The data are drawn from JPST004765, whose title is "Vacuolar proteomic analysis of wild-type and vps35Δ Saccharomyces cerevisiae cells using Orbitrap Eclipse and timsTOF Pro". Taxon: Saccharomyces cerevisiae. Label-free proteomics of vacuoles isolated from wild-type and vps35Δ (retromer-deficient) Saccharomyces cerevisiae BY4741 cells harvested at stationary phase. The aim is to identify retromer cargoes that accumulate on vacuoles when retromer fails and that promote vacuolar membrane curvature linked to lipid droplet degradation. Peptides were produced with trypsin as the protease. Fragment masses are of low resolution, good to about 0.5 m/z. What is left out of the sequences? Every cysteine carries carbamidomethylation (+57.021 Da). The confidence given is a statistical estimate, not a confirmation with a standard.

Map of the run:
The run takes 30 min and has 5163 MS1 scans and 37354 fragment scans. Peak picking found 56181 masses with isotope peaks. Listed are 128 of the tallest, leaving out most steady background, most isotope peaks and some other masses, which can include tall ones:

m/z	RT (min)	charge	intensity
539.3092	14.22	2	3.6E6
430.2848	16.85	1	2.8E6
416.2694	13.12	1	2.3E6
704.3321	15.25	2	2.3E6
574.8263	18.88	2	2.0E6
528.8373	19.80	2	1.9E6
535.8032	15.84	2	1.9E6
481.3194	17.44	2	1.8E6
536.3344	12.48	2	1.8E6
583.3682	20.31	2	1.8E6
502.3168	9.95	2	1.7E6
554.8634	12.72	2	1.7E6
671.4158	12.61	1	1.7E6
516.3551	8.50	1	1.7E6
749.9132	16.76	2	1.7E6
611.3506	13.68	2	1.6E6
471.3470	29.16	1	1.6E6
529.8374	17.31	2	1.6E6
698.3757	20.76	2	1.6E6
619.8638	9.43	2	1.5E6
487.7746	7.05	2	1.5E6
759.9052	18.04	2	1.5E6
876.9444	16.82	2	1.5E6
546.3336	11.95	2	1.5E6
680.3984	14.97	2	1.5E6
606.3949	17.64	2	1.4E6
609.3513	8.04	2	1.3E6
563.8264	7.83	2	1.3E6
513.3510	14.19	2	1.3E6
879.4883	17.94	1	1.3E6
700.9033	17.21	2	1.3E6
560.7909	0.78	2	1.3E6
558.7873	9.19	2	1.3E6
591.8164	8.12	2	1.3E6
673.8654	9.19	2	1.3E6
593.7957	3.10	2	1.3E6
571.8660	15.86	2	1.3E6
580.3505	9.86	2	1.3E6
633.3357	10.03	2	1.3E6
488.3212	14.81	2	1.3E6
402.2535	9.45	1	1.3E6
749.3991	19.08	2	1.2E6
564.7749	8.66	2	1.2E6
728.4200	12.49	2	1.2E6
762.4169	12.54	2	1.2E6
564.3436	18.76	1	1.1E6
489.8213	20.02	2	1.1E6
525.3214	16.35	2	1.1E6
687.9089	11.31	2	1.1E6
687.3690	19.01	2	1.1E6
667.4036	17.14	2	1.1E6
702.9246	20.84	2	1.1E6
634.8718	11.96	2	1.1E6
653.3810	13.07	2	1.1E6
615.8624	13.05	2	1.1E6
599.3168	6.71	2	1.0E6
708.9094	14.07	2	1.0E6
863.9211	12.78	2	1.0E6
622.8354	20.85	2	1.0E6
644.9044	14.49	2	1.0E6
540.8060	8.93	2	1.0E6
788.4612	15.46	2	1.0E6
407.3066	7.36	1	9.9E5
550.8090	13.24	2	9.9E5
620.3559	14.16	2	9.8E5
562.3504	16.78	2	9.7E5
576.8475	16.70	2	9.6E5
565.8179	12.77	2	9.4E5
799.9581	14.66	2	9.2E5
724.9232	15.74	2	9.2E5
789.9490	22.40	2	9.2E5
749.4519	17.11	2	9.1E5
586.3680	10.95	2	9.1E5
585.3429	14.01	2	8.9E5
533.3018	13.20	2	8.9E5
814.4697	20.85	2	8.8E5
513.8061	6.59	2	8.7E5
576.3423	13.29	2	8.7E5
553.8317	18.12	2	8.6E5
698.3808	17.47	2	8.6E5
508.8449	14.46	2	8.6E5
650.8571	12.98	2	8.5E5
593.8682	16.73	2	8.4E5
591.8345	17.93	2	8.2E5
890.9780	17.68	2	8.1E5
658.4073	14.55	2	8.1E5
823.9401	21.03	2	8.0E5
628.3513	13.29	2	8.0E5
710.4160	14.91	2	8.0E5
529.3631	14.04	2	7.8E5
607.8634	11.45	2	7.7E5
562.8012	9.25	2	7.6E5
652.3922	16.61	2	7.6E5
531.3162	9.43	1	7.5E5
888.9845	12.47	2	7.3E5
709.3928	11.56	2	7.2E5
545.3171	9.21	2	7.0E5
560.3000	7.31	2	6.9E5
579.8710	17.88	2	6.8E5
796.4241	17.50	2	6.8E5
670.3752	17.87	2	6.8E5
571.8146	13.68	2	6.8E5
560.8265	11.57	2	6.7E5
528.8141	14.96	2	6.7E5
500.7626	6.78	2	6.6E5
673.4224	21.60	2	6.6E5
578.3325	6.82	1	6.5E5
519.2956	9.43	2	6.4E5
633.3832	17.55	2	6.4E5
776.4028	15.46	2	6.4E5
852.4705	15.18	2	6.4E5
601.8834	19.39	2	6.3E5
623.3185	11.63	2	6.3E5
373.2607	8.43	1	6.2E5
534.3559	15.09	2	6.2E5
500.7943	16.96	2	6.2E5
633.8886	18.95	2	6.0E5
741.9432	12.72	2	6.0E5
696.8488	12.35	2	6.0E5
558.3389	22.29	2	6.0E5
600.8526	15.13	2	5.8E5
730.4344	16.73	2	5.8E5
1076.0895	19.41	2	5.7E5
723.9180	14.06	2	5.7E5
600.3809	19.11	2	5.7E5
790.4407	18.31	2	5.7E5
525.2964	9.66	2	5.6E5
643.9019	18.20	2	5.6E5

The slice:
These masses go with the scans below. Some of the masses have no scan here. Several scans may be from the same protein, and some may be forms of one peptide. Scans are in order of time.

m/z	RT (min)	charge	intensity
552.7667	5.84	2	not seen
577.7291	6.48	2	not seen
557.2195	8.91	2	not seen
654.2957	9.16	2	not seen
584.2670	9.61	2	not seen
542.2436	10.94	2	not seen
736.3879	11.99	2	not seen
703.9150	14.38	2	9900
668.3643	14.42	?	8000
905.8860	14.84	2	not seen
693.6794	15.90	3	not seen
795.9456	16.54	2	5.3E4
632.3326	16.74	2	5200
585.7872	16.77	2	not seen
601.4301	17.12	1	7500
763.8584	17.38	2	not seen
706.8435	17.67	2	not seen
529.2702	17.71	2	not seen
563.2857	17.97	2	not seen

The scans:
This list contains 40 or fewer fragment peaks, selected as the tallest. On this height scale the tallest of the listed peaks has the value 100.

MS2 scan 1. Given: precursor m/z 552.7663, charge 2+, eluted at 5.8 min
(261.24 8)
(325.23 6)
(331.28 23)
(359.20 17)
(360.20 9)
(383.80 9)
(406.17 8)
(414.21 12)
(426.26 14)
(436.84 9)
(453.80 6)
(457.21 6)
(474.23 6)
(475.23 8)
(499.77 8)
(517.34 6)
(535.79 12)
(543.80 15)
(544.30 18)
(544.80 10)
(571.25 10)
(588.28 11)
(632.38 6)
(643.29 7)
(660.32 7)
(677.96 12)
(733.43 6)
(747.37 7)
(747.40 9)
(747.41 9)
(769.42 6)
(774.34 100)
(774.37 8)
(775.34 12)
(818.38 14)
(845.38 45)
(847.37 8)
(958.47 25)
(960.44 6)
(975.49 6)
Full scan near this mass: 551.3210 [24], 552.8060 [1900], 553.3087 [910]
Assignment: RSDDNADALK (99%)
Source protein: Adenylate kinase (ADK1, P07170)
Ions assigned:
- y3, 331.28
- y5, 517.34
- b3, 359.20
- b4, 474.23
- b5, 588.28
- b7, 774.34
- b8, 845.38
- b9, 958.47
- b4-NH3, 457.21
- b5-NH3, 571.25
- p-H2O(2+), 543.80

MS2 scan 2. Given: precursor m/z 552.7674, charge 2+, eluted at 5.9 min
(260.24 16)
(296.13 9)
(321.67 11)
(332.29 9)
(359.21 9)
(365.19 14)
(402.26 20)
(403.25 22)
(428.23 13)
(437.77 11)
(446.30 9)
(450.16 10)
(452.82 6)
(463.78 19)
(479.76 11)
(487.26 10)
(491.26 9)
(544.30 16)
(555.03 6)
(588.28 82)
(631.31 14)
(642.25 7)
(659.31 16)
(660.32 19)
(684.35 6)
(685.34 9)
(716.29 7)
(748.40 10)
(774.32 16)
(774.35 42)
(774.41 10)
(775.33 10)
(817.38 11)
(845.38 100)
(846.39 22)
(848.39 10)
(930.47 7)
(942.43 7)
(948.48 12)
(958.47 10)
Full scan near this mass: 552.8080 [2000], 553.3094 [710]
The same precursor as scan 1 and at about the same time. Recurring here: that scan's b3, b5, b7, b8 and b9.
Assignment: RSDDNADALK (99%)
Source protein: Adenylate kinase (ADK1, P07170)
Ions assigned:
- y2, 260.24
- y4, 446.30
- y6, 631.31
- y9, 948.48
- b3, 359.21
- b5, 588.28
- b6, 659.31
- b7, 774.35
- b8, 845.38
- b9, 958.47
- b9(2+), 479.76
- b6-NH3, 642.25
- a8, 817.38
- b8 M+1, 846.39

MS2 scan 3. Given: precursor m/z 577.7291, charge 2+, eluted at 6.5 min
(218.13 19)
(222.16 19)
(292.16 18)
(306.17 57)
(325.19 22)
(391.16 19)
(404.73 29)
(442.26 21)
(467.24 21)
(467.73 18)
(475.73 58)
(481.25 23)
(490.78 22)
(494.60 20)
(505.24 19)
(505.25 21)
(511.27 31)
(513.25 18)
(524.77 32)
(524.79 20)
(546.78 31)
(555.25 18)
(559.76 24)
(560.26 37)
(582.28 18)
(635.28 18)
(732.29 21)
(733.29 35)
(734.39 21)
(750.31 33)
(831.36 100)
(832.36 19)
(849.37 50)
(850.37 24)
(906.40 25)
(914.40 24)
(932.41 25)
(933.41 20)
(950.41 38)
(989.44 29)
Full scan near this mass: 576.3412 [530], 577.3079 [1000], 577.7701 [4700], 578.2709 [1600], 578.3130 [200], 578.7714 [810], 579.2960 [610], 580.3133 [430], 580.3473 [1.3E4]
Assignment: EDM(+15.99)KDDVTGE (99%)
Source protein: Adenylate kinase (ADK1, P07170)
Ions assigned:
- y3, 306.17
- y9(2+), 513.25
- b6, 750.31
- b7, 849.37
- b8, 950.41
- b8(2+), 475.73
- b6-H2O, 732.29
- b6-NH3, 733.29
- b7-H2O, 831.36
- b8-H2O, 932.41
- b9-H2O, 989.44
- y6 or b5, 635.28
- b6-NH3 M+1, 734.39
- b7 M+1, 850.37

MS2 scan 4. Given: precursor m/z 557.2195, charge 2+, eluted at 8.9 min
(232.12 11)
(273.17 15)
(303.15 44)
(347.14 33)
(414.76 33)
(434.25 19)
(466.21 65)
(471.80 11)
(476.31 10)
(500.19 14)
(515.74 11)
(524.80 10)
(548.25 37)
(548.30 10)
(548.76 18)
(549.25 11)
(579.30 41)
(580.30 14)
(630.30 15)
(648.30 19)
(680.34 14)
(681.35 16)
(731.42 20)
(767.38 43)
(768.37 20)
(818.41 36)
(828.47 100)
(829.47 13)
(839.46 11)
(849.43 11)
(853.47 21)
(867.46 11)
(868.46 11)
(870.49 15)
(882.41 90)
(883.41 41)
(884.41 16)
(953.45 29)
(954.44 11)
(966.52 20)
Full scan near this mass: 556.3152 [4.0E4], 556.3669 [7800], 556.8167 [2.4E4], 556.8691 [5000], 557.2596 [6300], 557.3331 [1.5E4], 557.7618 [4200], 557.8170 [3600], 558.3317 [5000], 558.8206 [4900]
Assignment: CADSTIYHM(+15.99) (99%)
Source protein: Ceramide synthase subunit LIP1 (LIP1, Q03579)
Ions assigned:
- y2, 303.15
- y3, 466.21
- y4, 579.30
- y5, 680.34
- y6, 767.38
- y7, 882.41
- y8, 953.45
- b2, 232.12
- b3, 347.14
- b4, 434.25
- b6, 648.30
- b6-H2O, 630.30
- p-H2O(2+), 548.25
- y4 M+1, 580.30
- y6 M+1, 768.37
- y7 M+1, 883.41
- y8 M+1, 954.44

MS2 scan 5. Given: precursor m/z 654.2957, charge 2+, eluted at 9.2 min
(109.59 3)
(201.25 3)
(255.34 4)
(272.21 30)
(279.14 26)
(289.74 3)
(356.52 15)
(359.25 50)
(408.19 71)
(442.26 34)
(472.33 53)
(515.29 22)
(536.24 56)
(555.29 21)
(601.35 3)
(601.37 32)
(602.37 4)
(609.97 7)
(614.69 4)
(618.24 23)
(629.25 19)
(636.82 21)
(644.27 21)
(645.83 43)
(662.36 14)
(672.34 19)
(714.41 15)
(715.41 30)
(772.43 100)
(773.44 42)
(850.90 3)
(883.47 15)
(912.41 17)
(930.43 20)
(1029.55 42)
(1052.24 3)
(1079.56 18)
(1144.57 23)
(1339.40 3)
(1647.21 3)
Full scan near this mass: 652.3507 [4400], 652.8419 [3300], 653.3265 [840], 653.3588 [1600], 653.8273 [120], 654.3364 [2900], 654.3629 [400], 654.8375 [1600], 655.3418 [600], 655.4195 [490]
Assignment: YDEQGNELSPR (99%)
Source protein: Cell wall integrity sensor MID2 (MID2, P36027)
Ions assigned:
- y2, 272.21
- y3, 359.25
- y4, 472.33
- y5, 601.37
- y6, 715.41
- y7, 772.43
- y9, 1029.55
- y9(2+), 515.29
- y10, 1144.57
- b2, 279.14
- b3, 408.19
- b4, 536.24
- y2-NH3, 255.34
- y8-NH3, 883.47
- y5 M+1, 602.37
- y7 M+1, 773.44

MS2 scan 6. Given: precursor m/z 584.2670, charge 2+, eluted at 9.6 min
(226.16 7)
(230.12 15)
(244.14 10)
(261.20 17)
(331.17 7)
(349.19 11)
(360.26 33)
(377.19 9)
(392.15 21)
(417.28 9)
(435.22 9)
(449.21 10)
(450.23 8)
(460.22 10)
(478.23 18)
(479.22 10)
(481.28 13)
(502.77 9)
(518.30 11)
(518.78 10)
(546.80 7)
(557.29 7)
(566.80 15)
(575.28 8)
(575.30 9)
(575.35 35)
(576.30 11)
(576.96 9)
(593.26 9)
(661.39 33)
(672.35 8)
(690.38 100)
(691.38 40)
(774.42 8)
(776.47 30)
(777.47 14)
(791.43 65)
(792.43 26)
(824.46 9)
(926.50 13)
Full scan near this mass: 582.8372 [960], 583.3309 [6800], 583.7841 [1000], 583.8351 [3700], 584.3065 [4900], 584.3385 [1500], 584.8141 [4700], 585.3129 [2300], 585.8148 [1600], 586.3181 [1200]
Assignment: GGDFTDGTGVGGK (99%)
Source protein: Peptidyl-prolyl cis-trans isomerase B (CPR2, P23285)
Ions assigned:
- y3, 261.20
- y4, 360.26
- y5, 417.28
- y6, 518.30
- y8, 690.38
- y9, 791.43
- b3, 230.12
- b4, 377.19
- b5, 478.23
- b6, 593.26
- y3-NH3, 244.14
- y7-H2O, 557.29
- y8-H2O, 672.35
- y9-NH3, 774.42
- y12-H2O(2+), 546.80
- b5-H2O, 460.22
- a4, 349.19
- y8 M+1, 691.38
- y9 M+1, 792.43

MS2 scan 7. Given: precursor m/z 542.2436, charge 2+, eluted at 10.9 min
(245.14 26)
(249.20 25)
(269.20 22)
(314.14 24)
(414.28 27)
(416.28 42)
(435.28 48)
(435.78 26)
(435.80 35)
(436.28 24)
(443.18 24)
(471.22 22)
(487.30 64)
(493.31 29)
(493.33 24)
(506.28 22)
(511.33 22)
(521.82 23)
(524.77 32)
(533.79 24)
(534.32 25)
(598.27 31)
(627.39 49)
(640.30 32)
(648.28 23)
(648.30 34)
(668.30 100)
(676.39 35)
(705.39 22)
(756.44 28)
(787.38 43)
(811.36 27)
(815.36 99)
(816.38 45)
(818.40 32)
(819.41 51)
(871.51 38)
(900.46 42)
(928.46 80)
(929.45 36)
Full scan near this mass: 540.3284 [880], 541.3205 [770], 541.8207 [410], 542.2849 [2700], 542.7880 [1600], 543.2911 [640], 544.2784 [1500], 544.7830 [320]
Assignment: HQDTDAFLH (98%)
Source protein: Dolichyl-phosphate-mannose--protein mannosyltransferase 4 (PMT4, P46971)
Ions assigned:
- y2, 269.20
- y3, 416.28
- y4, 487.30
- y7, 818.40
- b6, 668.30
- b7, 815.36
- b8, 928.46
- b2-NH3, 249.20
- b7 M+1, 816.38
- b8 M+1, 929.45

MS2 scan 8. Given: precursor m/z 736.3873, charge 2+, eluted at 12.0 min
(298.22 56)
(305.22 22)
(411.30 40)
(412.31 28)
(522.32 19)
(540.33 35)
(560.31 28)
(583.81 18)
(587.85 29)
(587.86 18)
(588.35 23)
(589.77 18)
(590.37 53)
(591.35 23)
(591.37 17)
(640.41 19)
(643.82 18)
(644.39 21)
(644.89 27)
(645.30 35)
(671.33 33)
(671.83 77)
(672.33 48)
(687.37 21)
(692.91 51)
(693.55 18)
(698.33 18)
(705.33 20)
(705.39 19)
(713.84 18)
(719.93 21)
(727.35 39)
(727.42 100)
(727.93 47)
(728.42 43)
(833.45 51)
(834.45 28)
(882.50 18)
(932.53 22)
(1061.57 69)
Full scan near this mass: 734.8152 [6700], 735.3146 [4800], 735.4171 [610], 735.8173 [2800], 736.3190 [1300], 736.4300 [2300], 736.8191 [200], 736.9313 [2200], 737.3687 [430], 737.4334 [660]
Assignment: SPLLEVQDRETGK (99%)
Source protein: Glutathione S-transferase 1 (GTT1, P40582)
Ions assigned:
- y3, 305.22
- y5, 590.37
- y6, 705.33
- y7, 833.45
- y8, 932.53
- y9, 1061.57
- y10(2+), 587.85
- y11(2+), 644.39
- y12(2+), 692.91
- b3, 298.22
- b4, 411.30
- b5, 540.33
- b8, 882.50
- y6-H2O, 687.37
- b5-H2O, 522.32
- p-H2O(2+), 727.42
- y5 M+1, 591.35
- y7 M+1, 834.45

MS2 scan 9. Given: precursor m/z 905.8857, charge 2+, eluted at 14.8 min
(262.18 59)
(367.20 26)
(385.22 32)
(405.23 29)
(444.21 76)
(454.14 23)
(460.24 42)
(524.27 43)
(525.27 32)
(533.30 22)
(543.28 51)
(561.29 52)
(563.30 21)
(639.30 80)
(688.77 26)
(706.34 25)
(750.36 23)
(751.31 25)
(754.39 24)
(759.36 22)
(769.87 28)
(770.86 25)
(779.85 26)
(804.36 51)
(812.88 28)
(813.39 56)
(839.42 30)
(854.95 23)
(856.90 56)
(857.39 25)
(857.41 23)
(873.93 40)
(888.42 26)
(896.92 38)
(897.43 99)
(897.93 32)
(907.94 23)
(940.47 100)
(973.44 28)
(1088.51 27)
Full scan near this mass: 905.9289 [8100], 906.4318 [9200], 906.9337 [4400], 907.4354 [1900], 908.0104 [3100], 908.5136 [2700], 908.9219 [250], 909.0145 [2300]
Assignment: VSSEGTYM(+15.99)TSLDDFDK (99%)
Source protein: Vacuolar protein sorting-associated protein 62 (VPS62, P53285)
Ions assigned:
- y2, 262.18
- y4, 524.27
- y5, 639.30
- y7, 839.42
- y8, 940.47
- y14(2+), 812.88
- b5, 460.24
- b6, 561.29
- b4-H2O, 385.22
- b6-H2O, 543.28
- b7-H2O, 706.34
- a6, 533.30
- p-H2O(2+), 896.92

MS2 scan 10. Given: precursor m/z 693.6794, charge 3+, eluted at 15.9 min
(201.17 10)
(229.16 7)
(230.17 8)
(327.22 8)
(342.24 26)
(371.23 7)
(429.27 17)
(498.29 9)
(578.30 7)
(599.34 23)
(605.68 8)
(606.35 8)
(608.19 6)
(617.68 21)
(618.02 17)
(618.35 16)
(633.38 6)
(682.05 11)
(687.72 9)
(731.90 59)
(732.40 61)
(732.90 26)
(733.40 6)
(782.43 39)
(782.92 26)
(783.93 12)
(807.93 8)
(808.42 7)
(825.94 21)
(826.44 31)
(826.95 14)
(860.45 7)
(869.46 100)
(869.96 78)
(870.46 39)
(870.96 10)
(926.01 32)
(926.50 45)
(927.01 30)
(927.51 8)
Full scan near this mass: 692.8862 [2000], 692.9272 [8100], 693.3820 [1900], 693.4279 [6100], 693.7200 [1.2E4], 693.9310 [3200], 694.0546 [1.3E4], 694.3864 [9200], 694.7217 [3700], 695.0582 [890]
Assignment: DILSSTPPLHPSEVTEDNK (90%)
Source protein: Vacuolar protein sorting-associated protein 62 (VPS62, P53285)
Ions assigned:
- y5, 606.35
- y10(2+), 578.30
- y13(2+), 731.90
- y14(2+), 782.43
- y15(2+), 825.94
- y16(2+), 869.46
- y17(2+), 926.01
- y17(3+), 618.02
- b2, 229.16
- b3, 342.24
- b4, 429.27
- y16-H2O(2+), 860.45
- b5-H2O, 498.29
- b6-H2O, 599.34
- a2, 201.17

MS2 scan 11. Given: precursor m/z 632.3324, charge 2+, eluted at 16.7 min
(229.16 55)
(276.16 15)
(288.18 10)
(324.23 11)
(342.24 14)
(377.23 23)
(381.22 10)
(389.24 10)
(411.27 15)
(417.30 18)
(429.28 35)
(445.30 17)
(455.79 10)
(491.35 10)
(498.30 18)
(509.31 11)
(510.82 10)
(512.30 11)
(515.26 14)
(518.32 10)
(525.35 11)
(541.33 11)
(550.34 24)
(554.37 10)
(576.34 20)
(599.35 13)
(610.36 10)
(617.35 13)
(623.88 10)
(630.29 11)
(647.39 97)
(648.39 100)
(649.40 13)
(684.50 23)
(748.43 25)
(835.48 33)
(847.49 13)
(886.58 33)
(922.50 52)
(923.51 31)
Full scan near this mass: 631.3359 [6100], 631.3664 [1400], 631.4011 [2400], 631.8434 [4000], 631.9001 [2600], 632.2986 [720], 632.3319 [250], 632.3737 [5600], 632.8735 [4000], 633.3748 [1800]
Against scan 10, this peptide measures about 815.37 Da lighter. Recurring here: that scan's b2, b3 and b4. Shifted by that mass, divided by the ion's charge: that scan's y17(2+) to 518.32 (y10(2+) here).
Assignment: DILSSTPPLHPS (99%)
Source protein: Vacuolar protein sorting-associated protein 62 (VPS62, P53285)
Ions assigned:
- y5, 550.34
- y6, 647.39
- y7, 748.43
- y8, 835.48
- y9, 922.50
- y10(2+), 518.32
- b2, 229.16
- b3, 342.24
- b4, 429.28
- b6, 617.35
- b3-H2O, 324.23
- b4-H2O, 411.27
- b5-H2O, 498.30
- b6-H2O, 599.35
- y9 M+1, 923.51

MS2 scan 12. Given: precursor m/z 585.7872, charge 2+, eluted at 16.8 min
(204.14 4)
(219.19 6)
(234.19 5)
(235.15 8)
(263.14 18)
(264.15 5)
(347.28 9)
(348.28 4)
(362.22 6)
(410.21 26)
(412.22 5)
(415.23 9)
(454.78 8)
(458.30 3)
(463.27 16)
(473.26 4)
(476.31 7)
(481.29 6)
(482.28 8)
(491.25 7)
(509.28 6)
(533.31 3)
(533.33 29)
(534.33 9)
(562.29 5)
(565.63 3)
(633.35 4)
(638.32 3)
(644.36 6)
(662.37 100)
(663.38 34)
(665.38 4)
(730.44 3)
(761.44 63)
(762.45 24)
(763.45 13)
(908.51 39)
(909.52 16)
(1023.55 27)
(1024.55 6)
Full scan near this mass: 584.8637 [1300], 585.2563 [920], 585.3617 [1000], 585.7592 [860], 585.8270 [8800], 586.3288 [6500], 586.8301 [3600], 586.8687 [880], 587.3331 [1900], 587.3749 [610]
Assignment: FDFVEGEISK (99%)
Source protein: Glutathione S-transferase 1 (GTT1, P40582)
Ions assigned:
- y2, 234.19
- y3, 347.28
- y4, 476.31
- y5, 533.33
- y6, 662.37
- y7, 761.44
- y8, 908.51
- y8(2+), 454.78
- y9, 1023.55
- b2, 263.14
- b3, 410.21
- b4, 509.28
- b5, 638.32
- y4-H2O, 458.30
- y6-H2O, 644.36
- b4-H2O, 491.25
- a2, 235.15
- a4, 481.29
- y5 M+1, 534.33
- y6 M+1, 663.38
- y7 M+1, 762.45
- y8 M+1, 909.52

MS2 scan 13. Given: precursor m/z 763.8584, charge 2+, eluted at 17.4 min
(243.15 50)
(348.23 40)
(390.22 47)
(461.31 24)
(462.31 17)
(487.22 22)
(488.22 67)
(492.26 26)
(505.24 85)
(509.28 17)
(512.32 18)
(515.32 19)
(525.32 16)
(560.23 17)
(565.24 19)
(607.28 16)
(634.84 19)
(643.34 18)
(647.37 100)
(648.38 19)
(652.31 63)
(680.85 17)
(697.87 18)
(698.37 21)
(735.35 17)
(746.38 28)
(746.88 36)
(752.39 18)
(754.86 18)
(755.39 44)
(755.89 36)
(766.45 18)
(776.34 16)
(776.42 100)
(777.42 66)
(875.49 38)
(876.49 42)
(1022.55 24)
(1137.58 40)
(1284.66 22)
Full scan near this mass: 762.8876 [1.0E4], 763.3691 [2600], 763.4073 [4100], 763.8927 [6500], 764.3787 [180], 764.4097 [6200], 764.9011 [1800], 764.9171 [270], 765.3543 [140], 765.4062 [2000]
Assignment: NQFDFVEGEISKN (99%)
Source protein: Glutathione S-transferase 1 (GTT1, P40582)
Ions assigned:
- y3, 348.23
- y4, 461.31
- y6, 647.37
- y7, 776.42
- y8, 875.49
- y9, 1022.55
- y10, 1137.58
- y11, 1284.66
- b2, 243.15
- b3, 390.22
- b4, 505.24
- b5, 652.31
- b4-H2O, 487.22
- b4-NH3, 488.22
- b12(2+) or y12-H2O(2+), 697.87
- p-H2O(2+), 754.86
- y6 M+1, 648.38

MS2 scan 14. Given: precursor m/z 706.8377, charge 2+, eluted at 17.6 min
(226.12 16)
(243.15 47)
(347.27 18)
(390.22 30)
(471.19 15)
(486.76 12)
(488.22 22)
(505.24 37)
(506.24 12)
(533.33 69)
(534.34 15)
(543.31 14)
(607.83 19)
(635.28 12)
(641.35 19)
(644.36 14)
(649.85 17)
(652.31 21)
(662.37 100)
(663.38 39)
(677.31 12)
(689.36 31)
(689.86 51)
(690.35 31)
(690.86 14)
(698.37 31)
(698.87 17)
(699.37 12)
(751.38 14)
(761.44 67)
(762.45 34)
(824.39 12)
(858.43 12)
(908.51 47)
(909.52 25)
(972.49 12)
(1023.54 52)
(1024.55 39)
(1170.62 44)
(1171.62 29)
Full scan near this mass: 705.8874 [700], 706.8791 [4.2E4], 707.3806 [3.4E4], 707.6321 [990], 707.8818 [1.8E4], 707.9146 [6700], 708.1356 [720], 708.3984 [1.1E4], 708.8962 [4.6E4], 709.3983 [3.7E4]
Relative to scan 13, the neutral mass is about 114.04 Da lighter. Shared peaks include that scan's b2, b3, b4 and b5. Moved by the same mass: that scan's y4 to 347.27 (y3 here), y6 to 533.33 (y5 here), y7 to 662.37 (y6 here), y8 to 761.44 (y7 here), y9 to 908.51 (y8 here).
Assignment: NQFDFVEGEISK (99%)
Source protein: Glutathione S-transferase 1 (GTT1, P40582)
Ions assigned:
- y3, 347.27
- y5, 533.33
- y6, 662.37
- y7, 761.44
- y8, 908.51
- y9, 1023.54
- y10, 1170.62
- y11(2+), 649.85
- b2, 243.15
- b3, 390.22
- b4, 505.24
- b5, 652.31
- b6, 751.38
- y6-H2O, 644.36
- b2-NH3, 226.12
- b4-NH3, 488.22
- b5-NH3, 635.28
- b4 M+1, 506.24
- y5 M+1, 534.34
- y6 M+1, 663.38
- y7 M+1, 762.45
- y8 M+1, 909.52
- y9 M+1, 1024.55
- y10 M+1, 1171.62

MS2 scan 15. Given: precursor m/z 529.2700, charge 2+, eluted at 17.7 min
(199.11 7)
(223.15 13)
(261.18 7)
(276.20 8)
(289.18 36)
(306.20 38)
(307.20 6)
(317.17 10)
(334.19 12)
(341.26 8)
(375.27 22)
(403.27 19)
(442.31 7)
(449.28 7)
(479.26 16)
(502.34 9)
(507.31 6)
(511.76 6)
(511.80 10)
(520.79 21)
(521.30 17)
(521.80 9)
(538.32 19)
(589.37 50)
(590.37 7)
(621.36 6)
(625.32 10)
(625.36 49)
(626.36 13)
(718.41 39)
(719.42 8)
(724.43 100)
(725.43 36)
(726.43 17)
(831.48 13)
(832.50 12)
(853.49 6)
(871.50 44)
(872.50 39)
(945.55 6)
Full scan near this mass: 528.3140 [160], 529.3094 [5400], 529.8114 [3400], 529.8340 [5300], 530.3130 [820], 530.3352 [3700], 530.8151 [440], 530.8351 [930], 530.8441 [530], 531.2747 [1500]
Assignment: WFVSYVEK (99%)
Source protein: Uncharacterized protein YMR209C (YMR209C, Q03648)
Ions assigned:
- y2, 276.20
- y3, 375.27
- y4, 538.32
- y5, 625.36
- y6, 724.43
- y7, 871.50
- b2, 334.19
- y7-H2O, 853.49
- b2-NH3, 317.17
- b4-H2O, 502.34
- a2, 306.20
- y5 M+1, 626.36
- y6 M+1, 725.43

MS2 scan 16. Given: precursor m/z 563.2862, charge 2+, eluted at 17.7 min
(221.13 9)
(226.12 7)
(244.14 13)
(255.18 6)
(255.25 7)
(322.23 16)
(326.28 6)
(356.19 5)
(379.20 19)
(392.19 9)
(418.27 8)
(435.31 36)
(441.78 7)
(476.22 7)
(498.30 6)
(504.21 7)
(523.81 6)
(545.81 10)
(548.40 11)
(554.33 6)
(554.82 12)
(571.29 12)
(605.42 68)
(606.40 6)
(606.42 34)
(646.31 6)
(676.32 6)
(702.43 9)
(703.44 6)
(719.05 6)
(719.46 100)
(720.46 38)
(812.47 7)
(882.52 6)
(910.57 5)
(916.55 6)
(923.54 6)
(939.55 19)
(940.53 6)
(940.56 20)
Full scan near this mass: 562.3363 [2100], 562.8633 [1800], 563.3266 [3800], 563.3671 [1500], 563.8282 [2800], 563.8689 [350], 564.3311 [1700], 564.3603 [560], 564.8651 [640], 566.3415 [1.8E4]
Assignment: GEGYNGLLFR (99%)
Source protein: Uncharacterized protein YMR209C (YMR209C, Q03648)
Ions assigned:
- y2, 322.23
- y3, 435.31
- y4, 548.40
- y5, 605.42
- y6, 719.46
- y7, 882.52
- y7(2+), 441.78
- y8, 939.55
- b3, 244.14
- y3-NH3, 418.27
- y6-NH3, 702.43
- b3-H2O, 226.12
- b5-NH3, 504.21
- a4, 379.20
- a9, 923.54
- p-H2O(2+), 554.33
- y5 M+1, 606.40
- y6 M+1, 720.46
- y8 M+1, 940.53

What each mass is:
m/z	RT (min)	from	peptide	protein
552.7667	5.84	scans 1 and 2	RSDDNADALK	ADK1
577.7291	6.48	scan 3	EDM(+15.99)KDDVTGE	ADK1
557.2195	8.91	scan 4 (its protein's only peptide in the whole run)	CADSTIYHM(+15.99)	LIP1 (rests on one peptide)
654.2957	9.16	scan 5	YDEQGNELSPR	MID2
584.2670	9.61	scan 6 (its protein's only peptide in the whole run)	GGDFTDGTGVGGK	CPR2 (rests on one peptide)
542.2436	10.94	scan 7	HQDTDAFLH	PMT4
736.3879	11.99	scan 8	SPLLEVQDRETGK	GTT1
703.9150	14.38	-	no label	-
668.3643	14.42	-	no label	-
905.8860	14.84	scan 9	VSSEGTYM(+15.99)TSLDDFDK	VPS62
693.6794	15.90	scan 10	DILSSTPPLHPSEVTEDNK	VPS62
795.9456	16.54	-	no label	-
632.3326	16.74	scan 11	DILSSTPPLHPS	VPS62
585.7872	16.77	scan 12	FDFVEGEISK	GTT1
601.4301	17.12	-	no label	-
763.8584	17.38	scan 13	NQFDFVEGEISKN	GTT1
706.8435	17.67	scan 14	NQFDFVEGEISK	GTT1
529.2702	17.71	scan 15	WFVSYVEK	YMR209C
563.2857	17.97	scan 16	GEGYNGLLFR	YMR209C

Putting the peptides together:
- Scans 1, 2 and 3: 2 peptides of Adenylate kinase (ADK1, P07170). These scans cover residues 153-162 and 167-176 of its 222 residues.
- Scans 8, 12, 13 and 14: 4 peptides of Glutathione S-transferase 1 (GTT1, P40582). These scans cover residues 56-68 and 158-170 of its 234 residues.
- Scans 9, 10 and 11: 3 peptides of Vacuolar protein sorting-associated protein 62 (VPS62, P53285). These scans cover residues 57-75 and 151-166 of its 467 residues.
- Scans 15 and 16: 2 peptides of Uncharacterized protein YMR209C (YMR209C, Q03648). These scans cover residues 30-37 and 99-108 of its 457 residues.